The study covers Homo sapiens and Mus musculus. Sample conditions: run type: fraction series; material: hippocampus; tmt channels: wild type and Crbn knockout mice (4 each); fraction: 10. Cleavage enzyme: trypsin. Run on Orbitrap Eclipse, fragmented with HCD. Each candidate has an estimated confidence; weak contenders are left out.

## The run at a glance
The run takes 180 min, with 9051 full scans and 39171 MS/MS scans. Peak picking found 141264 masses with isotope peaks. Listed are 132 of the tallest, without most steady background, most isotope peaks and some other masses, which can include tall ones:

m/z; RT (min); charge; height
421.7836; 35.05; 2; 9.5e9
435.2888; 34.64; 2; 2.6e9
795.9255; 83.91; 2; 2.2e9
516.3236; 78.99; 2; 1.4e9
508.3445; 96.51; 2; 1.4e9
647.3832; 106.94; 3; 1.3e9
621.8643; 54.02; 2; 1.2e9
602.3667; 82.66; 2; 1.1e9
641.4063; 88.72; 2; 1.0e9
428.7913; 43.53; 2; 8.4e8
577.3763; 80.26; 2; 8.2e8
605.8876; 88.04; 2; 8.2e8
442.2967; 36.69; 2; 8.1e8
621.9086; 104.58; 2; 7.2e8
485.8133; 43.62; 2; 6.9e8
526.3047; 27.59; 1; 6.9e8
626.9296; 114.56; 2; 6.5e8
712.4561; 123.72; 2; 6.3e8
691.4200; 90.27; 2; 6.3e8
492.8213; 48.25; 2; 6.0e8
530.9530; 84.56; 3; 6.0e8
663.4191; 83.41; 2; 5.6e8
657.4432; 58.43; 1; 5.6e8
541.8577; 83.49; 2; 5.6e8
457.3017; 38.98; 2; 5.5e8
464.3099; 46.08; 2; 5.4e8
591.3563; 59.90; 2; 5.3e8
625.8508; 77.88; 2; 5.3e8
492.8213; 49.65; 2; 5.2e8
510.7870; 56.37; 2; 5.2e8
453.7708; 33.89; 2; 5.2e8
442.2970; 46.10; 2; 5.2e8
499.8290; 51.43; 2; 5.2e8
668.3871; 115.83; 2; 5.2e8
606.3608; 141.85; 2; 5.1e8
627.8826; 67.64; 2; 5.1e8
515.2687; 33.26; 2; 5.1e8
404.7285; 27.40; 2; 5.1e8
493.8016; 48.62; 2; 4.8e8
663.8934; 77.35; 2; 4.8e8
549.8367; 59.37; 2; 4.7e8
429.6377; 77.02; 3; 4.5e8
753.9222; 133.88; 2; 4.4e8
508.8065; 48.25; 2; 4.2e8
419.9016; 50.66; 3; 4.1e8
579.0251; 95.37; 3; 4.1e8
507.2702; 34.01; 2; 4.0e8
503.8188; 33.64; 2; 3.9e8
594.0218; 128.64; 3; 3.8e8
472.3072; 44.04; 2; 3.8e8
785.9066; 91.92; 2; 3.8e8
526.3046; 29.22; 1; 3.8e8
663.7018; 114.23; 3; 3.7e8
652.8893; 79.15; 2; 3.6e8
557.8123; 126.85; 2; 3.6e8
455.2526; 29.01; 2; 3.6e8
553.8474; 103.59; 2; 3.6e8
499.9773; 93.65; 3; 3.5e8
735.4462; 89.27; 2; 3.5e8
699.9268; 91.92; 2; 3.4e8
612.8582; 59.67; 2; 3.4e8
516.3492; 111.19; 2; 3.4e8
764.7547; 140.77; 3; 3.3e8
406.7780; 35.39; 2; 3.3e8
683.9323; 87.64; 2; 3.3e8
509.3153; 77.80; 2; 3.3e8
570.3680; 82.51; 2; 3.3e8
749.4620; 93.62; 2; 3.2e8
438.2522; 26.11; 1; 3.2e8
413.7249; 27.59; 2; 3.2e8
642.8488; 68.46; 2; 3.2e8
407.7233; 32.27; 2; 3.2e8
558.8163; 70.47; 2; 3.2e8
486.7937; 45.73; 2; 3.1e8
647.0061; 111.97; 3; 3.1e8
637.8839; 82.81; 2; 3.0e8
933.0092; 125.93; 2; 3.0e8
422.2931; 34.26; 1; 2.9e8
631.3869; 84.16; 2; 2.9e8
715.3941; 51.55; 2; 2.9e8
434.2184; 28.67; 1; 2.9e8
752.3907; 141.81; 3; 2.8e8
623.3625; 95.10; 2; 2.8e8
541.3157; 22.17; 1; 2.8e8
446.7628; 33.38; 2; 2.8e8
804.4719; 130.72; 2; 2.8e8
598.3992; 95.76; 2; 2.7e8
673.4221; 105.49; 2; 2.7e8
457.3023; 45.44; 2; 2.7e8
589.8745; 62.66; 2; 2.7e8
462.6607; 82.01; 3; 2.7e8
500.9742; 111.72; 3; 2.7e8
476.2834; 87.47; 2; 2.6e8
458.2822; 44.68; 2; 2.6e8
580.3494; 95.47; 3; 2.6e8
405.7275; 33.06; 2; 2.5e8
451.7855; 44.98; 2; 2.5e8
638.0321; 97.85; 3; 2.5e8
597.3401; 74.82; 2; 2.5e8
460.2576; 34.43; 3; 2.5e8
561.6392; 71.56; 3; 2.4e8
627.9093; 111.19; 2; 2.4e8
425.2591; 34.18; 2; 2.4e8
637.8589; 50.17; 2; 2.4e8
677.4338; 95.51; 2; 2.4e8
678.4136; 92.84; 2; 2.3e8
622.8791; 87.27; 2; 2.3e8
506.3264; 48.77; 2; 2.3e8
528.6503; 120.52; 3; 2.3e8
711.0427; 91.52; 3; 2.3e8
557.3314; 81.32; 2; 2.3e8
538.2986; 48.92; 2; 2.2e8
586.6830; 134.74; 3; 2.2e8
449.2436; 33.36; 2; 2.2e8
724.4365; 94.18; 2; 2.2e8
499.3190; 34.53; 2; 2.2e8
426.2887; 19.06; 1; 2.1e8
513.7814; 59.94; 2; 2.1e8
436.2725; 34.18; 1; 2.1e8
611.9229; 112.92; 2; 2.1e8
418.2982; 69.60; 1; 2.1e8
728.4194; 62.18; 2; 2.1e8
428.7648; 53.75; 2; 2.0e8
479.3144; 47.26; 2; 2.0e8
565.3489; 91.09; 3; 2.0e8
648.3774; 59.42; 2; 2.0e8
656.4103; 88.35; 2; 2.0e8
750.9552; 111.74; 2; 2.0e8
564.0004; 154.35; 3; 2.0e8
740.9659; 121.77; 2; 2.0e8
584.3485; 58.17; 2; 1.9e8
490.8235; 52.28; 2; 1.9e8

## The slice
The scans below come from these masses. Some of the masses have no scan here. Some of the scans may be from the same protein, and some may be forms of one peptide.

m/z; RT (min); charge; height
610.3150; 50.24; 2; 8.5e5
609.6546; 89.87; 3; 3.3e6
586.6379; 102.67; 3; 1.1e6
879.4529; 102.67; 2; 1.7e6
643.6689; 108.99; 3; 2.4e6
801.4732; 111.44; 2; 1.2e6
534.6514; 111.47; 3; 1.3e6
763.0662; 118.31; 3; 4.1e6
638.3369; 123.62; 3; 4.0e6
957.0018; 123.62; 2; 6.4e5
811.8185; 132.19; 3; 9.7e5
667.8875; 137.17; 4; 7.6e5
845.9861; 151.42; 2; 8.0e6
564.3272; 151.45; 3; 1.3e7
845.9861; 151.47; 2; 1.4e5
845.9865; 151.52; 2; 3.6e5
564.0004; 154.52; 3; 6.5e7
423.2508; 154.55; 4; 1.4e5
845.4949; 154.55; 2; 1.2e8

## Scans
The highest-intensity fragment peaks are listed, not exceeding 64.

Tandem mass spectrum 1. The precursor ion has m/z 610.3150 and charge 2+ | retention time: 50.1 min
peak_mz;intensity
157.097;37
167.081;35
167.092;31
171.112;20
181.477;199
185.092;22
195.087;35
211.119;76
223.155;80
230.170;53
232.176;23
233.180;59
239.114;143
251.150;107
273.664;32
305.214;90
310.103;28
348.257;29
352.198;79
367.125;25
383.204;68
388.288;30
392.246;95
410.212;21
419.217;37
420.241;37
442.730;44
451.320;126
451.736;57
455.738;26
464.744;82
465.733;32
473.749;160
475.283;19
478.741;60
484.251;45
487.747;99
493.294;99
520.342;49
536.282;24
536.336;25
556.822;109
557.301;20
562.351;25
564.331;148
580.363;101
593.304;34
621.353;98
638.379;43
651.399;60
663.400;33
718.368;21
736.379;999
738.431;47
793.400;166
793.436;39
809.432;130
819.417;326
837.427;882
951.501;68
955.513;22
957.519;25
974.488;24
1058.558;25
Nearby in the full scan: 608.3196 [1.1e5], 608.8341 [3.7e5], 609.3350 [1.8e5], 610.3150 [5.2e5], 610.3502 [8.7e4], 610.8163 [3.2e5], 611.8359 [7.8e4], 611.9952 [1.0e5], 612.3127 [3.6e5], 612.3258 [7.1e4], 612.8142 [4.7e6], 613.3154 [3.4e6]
Interpretation: (tmtpro)-STAGDTHLGG 99%
Source protein: Heat shock cognate 71 kDa protein (Hspa8, P63017) (or a close relative)
Matched peaks: y_4+ 383.204 | y_5+ 484.251 | b_1+ 392.246 | b_2+ 493.294 | b_3+ 564.331 | b_4+ 621.353 | b_5+ 736.379 | b_6+ 837.427 | b_7+ 974.488 | b_7++ 487.747 | b_2-H2O+ 475.283 | b_5-H2O+ 718.368 | b_6-H2O+ 819.417 | b_7-H2O++ 478.741 | a_3+ 536.336 | a_6+ 809.432 | int(LG) 171.112 | int(TH-CO) 211.119 | int(HL-CO) 223.155 | int(TH) 239.114 | int(HL) 251.150 | int(THL) 352.198 | intact tag 305.214

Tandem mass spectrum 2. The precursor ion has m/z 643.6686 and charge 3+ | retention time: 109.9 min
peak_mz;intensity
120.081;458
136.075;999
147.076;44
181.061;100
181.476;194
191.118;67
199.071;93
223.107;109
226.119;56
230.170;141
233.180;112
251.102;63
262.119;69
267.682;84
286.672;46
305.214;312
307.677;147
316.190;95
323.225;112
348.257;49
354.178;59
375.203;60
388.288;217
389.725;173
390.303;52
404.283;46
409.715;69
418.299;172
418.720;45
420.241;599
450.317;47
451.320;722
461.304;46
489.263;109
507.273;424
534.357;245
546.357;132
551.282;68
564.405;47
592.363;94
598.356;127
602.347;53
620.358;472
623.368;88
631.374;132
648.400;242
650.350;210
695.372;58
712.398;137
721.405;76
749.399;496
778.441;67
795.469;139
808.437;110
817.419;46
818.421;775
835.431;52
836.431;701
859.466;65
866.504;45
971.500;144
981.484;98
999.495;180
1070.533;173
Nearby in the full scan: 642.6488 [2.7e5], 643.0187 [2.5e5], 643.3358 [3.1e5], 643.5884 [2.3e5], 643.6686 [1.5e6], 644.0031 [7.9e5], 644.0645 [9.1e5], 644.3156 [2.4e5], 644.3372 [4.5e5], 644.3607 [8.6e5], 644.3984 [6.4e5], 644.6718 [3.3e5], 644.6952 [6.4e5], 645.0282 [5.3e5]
Interpretation: (tmtpro)-N(deam)SLESYAFNM(ox)K(tmtpro) 99%
Source protein: Heat shock cognate 71 kDa protein (Hspa8, P63017)
Matched peaks: y_1+ 451.320 | y_2+ 598.356 | y_3+ 712.398 | y_4+ 859.466 | b_1+ 420.241 | b_2+ 507.273 | b_3+ 620.358 | b_4+ 749.399 | b_5+ 836.431 | b_6+ 999.495 | b_7+ 1070.533 | y_2-CH4SO+ 534.357 | y_3-CH4SO+ 648.400 | y_3-NH3+ 695.372 | y_4-CH4SO+ 795.469 | y_5-CH4SO+ 866.504 | b_2-H2O+ 489.263 | b_3-H2O+ 602.347 | b_5-H2O+ 818.421 | b_6-H2O+ 981.484 | a_3+ 592.363 | a_4+ 721.405 | a_5+ 808.437 | a_6+ 971.500 | int(SY-CO) 223.107 | int(SY) 251.102 | int(FN) 262.119 | F immonium 120.081 | Y immonium 136.075 | intact tag 305.214

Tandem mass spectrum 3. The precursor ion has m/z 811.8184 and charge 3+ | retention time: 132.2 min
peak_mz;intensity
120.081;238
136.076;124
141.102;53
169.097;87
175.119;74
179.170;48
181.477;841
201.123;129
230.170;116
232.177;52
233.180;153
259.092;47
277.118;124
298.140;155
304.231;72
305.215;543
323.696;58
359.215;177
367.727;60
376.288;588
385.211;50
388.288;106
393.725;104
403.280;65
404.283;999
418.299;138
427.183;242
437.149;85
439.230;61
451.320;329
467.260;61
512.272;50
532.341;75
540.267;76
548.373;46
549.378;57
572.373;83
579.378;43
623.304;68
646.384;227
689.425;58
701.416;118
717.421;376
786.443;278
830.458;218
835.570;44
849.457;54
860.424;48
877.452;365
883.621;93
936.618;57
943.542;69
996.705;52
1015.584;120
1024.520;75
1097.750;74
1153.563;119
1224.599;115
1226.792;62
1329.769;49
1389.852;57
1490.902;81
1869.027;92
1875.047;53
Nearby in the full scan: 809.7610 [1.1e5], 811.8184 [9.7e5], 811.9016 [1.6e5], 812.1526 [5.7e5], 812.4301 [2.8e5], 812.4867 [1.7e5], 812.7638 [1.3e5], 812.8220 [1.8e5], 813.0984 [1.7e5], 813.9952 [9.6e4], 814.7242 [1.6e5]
Interpretation: (tmtpro)-VPAEEITYETLK(tmtpro)K(tmtpro) 99%
Source protein: Protein EFR3 homolog B (Efr3b, Q6ZQ18)
Matched peaks: y_1+ 451.320 | y_2+ 883.621 | y_3+ 996.705 | y_4+ 1097.750 | y_4++ 549.378 | y_5+ 1226.792 | y_6+ 1389.852 | y_7+ 1490.902 | y_12++ 1015.584 | b_1+ 404.283 | b_3+ 572.373 | b_4+ 701.416 | b_5+ 830.458 | b_6+ 943.542 | a_1+ 376.288 | int(PAE) 298.140 | int(PAEE) 427.183 | int(PAEEI) 540.267 | Y immonium 136.076 | intact tag 305.215

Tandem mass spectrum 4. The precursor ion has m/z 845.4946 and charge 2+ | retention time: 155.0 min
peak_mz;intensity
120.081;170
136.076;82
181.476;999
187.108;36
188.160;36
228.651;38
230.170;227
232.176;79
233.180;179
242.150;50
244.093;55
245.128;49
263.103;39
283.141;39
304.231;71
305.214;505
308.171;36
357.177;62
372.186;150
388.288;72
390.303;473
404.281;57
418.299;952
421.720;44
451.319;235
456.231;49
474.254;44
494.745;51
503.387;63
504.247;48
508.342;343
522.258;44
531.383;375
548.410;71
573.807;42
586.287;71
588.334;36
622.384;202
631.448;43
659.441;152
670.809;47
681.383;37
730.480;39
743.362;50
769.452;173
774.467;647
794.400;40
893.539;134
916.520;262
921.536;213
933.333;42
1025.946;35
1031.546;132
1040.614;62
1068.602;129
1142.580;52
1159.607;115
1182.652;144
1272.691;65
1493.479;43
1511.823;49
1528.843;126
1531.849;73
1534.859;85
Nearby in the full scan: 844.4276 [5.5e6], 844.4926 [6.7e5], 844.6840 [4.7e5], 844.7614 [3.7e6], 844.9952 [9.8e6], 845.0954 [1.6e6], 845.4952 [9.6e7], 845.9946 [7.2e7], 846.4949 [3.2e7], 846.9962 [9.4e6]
Interpretation: (tmtpro)-LLQDFFNGK(tmtpro) 99%
Source protein: Heat shock cognate 71 kDa protein (Hspa8, P63017) (or a close relative)
Matched peaks: y_1+ 451.319 | y_2+ 508.342 | y_3+ 622.384 | y_4+ 769.452 | y_5+ 916.520 | y_6+ 1031.546 | y_7+ 1159.607 | y_8+ 1272.691 | b_1+ 418.299 | b_2+ 531.383 | b_3+ 659.441 | b_4+ 774.467 | b_5+ 921.536 | b_6+ 1068.602 | b_7+ 1182.652 | y_7-NH3+ 1142.580 | a_1+ 390.303 | a_2+ 503.387 | a_3+ 631.448 | a_5+ 893.539 | a_6+ 1040.614 | int(LQ) 242.150 | int(QD) 244.093 | int(DF) 263.103 | int(LQD) 357.177 | int(LQDF) 504.247 | F immonium 120.081 | intact tag 305.214

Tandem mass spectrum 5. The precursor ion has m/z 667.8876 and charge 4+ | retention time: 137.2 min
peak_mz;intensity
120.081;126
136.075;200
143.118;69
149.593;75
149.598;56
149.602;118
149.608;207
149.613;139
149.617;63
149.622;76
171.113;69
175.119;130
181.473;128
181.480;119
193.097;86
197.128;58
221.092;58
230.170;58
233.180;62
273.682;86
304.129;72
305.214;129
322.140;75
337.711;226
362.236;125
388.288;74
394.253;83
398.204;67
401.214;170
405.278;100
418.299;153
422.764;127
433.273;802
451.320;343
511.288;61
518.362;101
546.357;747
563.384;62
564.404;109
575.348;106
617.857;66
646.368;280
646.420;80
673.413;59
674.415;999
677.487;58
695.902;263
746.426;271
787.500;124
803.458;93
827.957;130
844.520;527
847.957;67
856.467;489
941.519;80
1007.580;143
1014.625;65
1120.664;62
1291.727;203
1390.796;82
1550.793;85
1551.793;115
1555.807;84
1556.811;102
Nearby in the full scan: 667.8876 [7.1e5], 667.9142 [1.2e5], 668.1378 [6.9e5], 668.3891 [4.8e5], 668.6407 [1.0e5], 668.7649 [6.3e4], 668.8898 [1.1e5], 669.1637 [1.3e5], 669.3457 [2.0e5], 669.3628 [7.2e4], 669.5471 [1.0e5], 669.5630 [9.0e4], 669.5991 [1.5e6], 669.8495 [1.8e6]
Interpretation: (tmtpro)-GAIQLGIGYTVGNLSSK(tmtpro)PER 99%
Source protein: Phosphatidylinositol 4-phosphate 5-kinase type-1 gamma (Pip5k1c, O70161)
Matched peaks: y_1+ 175.119 | y_3+ 401.214 | y_6+ 1007.580 | y_7+ 1120.664 | y_8++ 617.857 | y_9+ 1291.727 | y_9++ 646.368 | y_10+ 1390.796 | y_10++ 695.902 | y_11++ 746.426 | y_12++ 827.957 | y_13++ 856.467 | y_15++ 941.519 | b_1+ 362.236 | b_2+ 433.273 | b_3+ 546.357 | b_4+ 674.415 | b_5+ 787.500 | b_6+ 844.520 | b_8+ 1014.625 | y_13-NH3++ 847.957 | a_2+ 405.278 | a_3+ 518.362 | a_4+ 646.420 | int(LG-CO) 143.118 | int(LG) 171.113 | int(GY-CO) 193.097 | int(GY) 221.092 | int(GYT-H2O) 304.129 | int(GYT) 322.140 | Y immonium 136.075 | intact tag 305.214

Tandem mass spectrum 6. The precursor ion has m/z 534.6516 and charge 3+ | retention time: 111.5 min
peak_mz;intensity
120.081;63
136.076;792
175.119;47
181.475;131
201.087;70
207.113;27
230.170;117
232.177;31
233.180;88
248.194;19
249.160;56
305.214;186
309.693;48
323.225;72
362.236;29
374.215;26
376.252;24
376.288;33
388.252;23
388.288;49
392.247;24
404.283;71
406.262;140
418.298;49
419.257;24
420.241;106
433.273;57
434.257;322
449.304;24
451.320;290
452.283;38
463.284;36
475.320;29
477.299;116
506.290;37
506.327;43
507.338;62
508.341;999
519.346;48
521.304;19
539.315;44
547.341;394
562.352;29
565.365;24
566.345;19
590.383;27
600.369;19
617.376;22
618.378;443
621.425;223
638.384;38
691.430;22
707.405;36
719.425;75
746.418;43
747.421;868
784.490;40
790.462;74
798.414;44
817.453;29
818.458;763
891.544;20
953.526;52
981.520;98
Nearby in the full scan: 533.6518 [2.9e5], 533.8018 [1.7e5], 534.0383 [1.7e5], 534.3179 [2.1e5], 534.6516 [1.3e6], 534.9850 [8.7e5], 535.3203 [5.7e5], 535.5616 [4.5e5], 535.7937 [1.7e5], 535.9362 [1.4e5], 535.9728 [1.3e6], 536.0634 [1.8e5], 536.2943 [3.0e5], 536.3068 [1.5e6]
Interpretation: (tmtpro)-EIAEAYLGK(tmtpro) 99%
Source protein: Heat shock cognate 71 kDa protein (Hspa8, P63017)
Matched peaks: y_1+ 451.320 | y_2+ 508.341 | y_3+ 621.425 | y_4+ 784.490 | b_1+ 434.257 | b_2+ 547.341 | b_3+ 618.378 | b_4+ 747.421 | b_5+ 818.458 | b_6+ 981.520 | b_3-H2O+ 600.369 | a_1+ 406.262 | a_2+ 519.346 | a_3+ 590.383 | a_4+ 719.425 | a_5+ 790.462 | a_6+ 953.526 | int(AE) 201.087 | Y immonium 136.076 | intact tag 305.214

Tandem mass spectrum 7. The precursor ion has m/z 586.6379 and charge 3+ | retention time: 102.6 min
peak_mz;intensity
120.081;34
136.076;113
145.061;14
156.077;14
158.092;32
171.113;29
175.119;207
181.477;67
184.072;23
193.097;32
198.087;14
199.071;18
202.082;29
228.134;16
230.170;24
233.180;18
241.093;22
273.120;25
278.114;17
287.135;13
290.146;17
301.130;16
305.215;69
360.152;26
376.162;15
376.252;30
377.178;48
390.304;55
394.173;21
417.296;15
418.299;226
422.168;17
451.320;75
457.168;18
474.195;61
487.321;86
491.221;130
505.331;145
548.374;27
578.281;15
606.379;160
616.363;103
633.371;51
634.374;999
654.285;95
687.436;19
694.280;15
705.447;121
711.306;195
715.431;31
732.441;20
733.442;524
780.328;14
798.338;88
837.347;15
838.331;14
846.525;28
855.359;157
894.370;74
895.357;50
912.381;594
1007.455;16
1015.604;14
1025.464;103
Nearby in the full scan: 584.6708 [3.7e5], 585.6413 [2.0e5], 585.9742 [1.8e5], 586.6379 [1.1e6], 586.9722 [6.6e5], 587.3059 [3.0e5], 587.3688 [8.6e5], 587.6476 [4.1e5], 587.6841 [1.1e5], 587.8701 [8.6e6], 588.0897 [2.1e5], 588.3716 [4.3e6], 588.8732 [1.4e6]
Interpretation: (tmtpro)-ISEVLGGSGYNSDR 99%
Source protein: Protein EFR3 homolog B (Efr3b, Q6ZQ18)
Matched peaks: y_1+ 175.119 | y_2+ 290.146 | y_3+ 377.178 | y_4+ 491.221 | y_5+ 654.285 | y_6+ 711.306 | y_7+ 798.338 | y_8+ 855.359 | y_9+ 912.381 | y_10+ 1025.464 | b_1+ 418.299 | b_2+ 505.331 | b_3+ 634.374 | b_4+ 733.442 | b_5+ 846.525 | y_1-NH3+ 158.092 | y_2-NH3+ 273.120 | y_3-NH3+ 360.152 | y_4-NH3+ 474.195 | y_6-NH3+ 694.280 | y_7-H2O+ 780.328 | y_8-H2O+ 837.347 | y_8-NH3+ 838.331 | y_9-H2O+ 894.370 | y_9-NH3+ 895.357 | y_10-H2O+ 1007.455 | b_2-H2O+ 487.321 | b_3-H2O+ 616.363 | b_4-H2O+ 715.431 | a_1+ 390.304 | a_3+ 606.379 | a_4+ 705.447 | int(GS) 145.061 | int(LG) 171.113 | int(NS-H2O) 184.072 | int(NS) 202.082 | int(LGG) 228.134 | int(YN) 278.114 | int(SGYN) 422.168 | Y immonium 136.076 | intact tag 305.215

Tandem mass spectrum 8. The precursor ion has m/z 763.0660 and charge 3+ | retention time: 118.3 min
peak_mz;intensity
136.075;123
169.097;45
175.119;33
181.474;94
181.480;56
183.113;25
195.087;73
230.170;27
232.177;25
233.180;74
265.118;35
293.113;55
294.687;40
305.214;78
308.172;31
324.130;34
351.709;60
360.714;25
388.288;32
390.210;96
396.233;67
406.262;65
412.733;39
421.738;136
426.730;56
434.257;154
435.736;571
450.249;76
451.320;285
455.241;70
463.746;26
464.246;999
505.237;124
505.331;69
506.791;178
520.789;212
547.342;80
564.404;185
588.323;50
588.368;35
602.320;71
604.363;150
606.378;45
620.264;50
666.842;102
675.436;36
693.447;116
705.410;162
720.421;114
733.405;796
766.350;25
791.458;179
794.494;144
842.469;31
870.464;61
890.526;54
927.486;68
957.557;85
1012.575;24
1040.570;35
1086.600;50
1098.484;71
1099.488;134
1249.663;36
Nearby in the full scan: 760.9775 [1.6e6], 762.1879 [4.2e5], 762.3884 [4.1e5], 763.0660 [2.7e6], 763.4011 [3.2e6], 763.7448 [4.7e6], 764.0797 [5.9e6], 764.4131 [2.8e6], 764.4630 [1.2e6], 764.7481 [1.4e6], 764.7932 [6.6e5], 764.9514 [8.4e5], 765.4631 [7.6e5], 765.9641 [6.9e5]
Interpretation: (tmtpro)-TVTNAVVTVPAYFN(deam)DSQR 90%
Source protein: Heat shock cognate 71 kDa protein (Hspa8, P63017)
Matched peaks: y_1+ 175.119 | y_3+ 390.210 | y_4+ 505.237 | y_5+ 620.264 | y_9+ 1098.484 | b_1+ 406.262 | b_2+ 505.331 | b_3+ 606.378 | b_4+ 720.421 | b_5+ 791.458 | b_6+ 890.526 | b_3-H2O+ 588.368 | Y immonium 136.075 | intact tag 305.214

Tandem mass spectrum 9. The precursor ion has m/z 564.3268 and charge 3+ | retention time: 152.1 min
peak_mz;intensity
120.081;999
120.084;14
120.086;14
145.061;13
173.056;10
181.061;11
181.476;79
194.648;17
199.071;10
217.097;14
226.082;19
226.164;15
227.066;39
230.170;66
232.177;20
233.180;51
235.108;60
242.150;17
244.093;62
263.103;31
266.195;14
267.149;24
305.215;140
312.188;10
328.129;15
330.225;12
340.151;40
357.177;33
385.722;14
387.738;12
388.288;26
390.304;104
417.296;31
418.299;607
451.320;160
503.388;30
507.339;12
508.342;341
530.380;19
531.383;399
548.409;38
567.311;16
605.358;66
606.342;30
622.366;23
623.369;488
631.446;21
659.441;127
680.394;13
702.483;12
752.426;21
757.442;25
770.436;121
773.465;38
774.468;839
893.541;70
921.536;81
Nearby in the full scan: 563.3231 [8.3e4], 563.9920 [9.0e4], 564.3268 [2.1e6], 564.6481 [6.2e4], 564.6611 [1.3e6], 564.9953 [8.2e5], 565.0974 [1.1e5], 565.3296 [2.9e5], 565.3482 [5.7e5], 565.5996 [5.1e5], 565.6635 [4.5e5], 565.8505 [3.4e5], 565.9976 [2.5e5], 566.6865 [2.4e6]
Against scan 4, this peptide measures about 0.98 Da heavier. Recurring here: scan 4's b_1+, b_2+, b_3+, b_4+, b_5+, y_1+ and y_2+. Shifted by that mass: scan 4's y_3+ to 623.369, y_4+ to 770.436.
Interpretation: (tmtpro)-LLQDFFN(deam)GK(tmtpro) 99%
Source protein: Heat shock cognate 71 kDa protein (Hspa8, P63017) (or a close relative)
Matched peaks: y_1+ 451.320 | y_1++ 226.164 | y_2+ 508.342 | y_3+ 623.369 | y_3++ 312.188 | y_4+ 770.436 | y_4++ 385.722 | b_1+ 418.299 | b_2+ 531.383 | b_3+ 659.441 | b_4+ 774.468 | b_5+ 921.536 | y_3-H2O+ 605.358 | y_3-NH3+ 606.342 | y_4-H2O+ 752.426 | b_4-NH3+ 757.442 | a_1+ 390.304 | a_2+ 503.388 | a_3+ 631.446 | a_5+ 893.541 | int(N(deam)G-CO) 145.061 | int(N(deam)G) 173.056 | int(DF-CO) 235.108 | int(LQ) 242.150 | int(QD) 244.093 | int(DF) 263.103 | int(LQD) 357.177 | F immonium 120.081 | intact tag 305.215

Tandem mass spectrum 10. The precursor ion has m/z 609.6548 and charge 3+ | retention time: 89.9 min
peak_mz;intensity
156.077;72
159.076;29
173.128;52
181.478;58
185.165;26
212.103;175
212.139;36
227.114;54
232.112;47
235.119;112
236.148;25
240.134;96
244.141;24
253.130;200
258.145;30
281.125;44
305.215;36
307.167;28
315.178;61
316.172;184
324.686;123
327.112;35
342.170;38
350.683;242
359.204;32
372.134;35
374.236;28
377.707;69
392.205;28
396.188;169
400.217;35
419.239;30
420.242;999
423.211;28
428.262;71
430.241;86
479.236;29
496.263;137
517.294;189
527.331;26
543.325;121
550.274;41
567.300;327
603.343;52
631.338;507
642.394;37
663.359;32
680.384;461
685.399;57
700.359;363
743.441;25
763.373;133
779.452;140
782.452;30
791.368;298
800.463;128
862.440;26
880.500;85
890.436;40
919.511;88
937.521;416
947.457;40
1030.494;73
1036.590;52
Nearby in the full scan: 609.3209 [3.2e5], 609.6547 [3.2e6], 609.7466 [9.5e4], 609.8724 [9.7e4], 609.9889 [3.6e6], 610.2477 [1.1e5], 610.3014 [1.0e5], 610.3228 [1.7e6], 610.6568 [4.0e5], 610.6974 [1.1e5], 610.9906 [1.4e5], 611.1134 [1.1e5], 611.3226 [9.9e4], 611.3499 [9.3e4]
Interpretation: (tmtpro)-DPNC(cam)VGTVLASRPH 99%
Source protein: DAZ-associated protein 1 (Dazap1, Q9JII5)
Matched peaks: y_1+ 156.077 | y_2+ 253.130 | y_4+ 496.263 | y_5+ 567.300 | y_6+ 680.384 | y_7+ 779.452 | y_8+ 880.500 | y_9+ 937.521 | y_10+ 1036.590 | b_1+ 420.242 | b_2+ 517.294 | b_3+ 631.338 | b_4+ 791.368 | b_5+ 890.436 | b_6+ 947.457 | y_2-H2O+ 235.119 | y_3-NH3+ 392.205 | y_4-NH3+ 479.236 | y_5-NH3+ 550.274 | y_6-NH3+ 663.359 | y_9-H2O+ 919.511 | b_7-H2O+ 1030.494 | a_3+ 603.343 | a_4+ 763.373 | a_5+ 862.440 | int(GT) 159.076 | int(PN) 212.103 | int(VGT-H2O) 240.134 | int(SR) 244.141 | int(VGT) 258.145 | int(ASR) 315.178 | int(PNC(cam)) 372.134 | int(LASR) 428.262 | intact tag 305.215

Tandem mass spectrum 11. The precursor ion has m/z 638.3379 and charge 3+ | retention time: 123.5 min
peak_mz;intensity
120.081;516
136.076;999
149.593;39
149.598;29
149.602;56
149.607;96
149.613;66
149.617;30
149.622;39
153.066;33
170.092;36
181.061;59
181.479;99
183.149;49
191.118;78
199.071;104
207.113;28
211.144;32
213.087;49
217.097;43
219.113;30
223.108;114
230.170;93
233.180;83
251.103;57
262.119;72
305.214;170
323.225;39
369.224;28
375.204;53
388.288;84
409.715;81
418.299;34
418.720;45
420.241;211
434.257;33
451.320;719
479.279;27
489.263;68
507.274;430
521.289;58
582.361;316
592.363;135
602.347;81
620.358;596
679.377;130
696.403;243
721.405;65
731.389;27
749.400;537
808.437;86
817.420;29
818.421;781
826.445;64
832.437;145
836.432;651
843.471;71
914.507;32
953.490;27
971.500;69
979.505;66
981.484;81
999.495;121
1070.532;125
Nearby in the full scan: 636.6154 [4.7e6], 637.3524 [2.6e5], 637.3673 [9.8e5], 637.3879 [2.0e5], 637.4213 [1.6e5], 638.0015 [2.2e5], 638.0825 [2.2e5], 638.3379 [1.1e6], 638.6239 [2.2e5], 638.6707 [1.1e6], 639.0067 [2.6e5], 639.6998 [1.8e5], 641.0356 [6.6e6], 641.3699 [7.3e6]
Against scan 2, this peptide measures about 15.99 Da lighter. Recurring here: that scan's b_1+, b_2+, b_3+, b_4+, b_5+, b_6+, b_7+ and y_1+. Shifted by that mass: scan 2's y_2+ to 582.361, y_3+ to 696.403, y_4+ to 843.471.
Interpretation: (tmtpro)-N(deam)SLESYAFNMK(tmtpro) 99%
Source protein: Heat shock cognate 71 kDa protein (Hspa8, P63017)
Matched peaks: y_1+ 451.320 | y_2+ 582.361 | y_3+ 696.403 | y_4+ 843.471 | y_5+ 914.507 | b_1+ 420.241 | b_2+ 507.274 | b_3+ 620.358 | b_4+ 749.400 | b_5+ 836.432 | b_6+ 999.495 | b_7+ 1070.532 | y_3-NH3+ 679.377 | y_4-NH3+ 826.445 | b_2-H2O+ 489.263 | b_3-H2O+ 602.347 | b_4-H2O+ 731.389 | b_5-H2O+ 818.421 | b_6-H2O+ 981.484 | a_2+ 479.279 | a_3+ 592.363 | a_4+ 721.405 | a_5+ 808.437 | a_6+ 971.500 | int(AF-CO) 191.118 | int(AF) 219.113 | int(SY-CO) 223.108 | int(SY) 251.103 | int(FN) 262.119 | F immonium 120.081 | Y immonium 136.076 | intact tag 305.214

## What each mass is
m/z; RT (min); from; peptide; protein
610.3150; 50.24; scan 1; (tmtpro)-STAGDTHLGG; Hspa8 (or a close relative)
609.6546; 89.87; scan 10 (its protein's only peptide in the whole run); (tmtpro)-DPNC(cam)VGTVLASRPH; Dazap1 (rests on one peptide)
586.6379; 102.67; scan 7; (tmtpro)-ISEVLGGSGYNSDR; Efr3b
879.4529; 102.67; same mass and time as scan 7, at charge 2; (tmtpro)-ISEVLGGSGYNSDR; Efr3b
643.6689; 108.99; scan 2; (tmtpro)-N(deam)SLESYAFNM(ox)K(tmtpro); Hspa8
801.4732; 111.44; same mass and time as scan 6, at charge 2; (tmtpro)-EIAEAYLGK(tmtpro); Hspa8
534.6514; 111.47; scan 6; (tmtpro)-EIAEAYLGK(tmtpro); Hspa8
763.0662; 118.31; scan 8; (tmtpro)-TVTNAVVTVPAYFN(deam)DSQR; Hspa8
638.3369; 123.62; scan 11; (tmtpro)-N(deam)SLESYAFNMK(tmtpro); Hspa8
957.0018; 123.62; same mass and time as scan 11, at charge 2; (tmtpro)-N(deam)SLESYAFNMK(tmtpro); Hspa8
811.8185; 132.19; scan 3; (tmtpro)-VPAEEITYETLK(tmtpro)K(tmtpro); Efr3b
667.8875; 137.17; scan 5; (tmtpro)-GAIQLGIGYTVGNLSSK(tmtpro)PER; Pip5k1c
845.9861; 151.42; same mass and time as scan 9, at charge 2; (tmtpro)-LLQDFFN(deam)GK(tmtpro); Hspa8 (or a close relative)
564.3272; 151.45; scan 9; (tmtpro)-LLQDFFN(deam)GK(tmtpro); Hspa8 (or a close relative)
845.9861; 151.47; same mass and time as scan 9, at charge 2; (tmtpro)-LLQDFFN(deam)GK(tmtpro); Hspa8 (or a close relative)
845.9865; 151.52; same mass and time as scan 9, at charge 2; (tmtpro)-LLQDFFN(deam)GK(tmtpro); Hspa8 (or a close relative)
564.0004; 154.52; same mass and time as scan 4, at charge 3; (tmtpro)-LLQDFFNGK(tmtpro); Hspa8 (or a close relative)
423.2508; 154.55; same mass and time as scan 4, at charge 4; (tmtpro)-LLQDFFNGK(tmtpro); Hspa8 (or a close relative)
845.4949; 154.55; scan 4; (tmtpro)-LLQDFFNGK(tmtpro); Hspa8 (or a close relative)

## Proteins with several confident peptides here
- Scans 1, 2, 4, 6, 8, 9 and 11: 5 peptides of Heat shock cognate 71 kDa protein (Hspa8, P63017). These scans cover residues 129-155, 221-230, 349-357 and 540-550 of its 646 residues. 2 of the peptides could also come from a close relative.
- Scans 3 and 7: 2 peptides of Protein EFR3 homolog B (Efr3b, Q6ZQ18). These scans cover residues 660-673 and 716-728 of its 817 residues.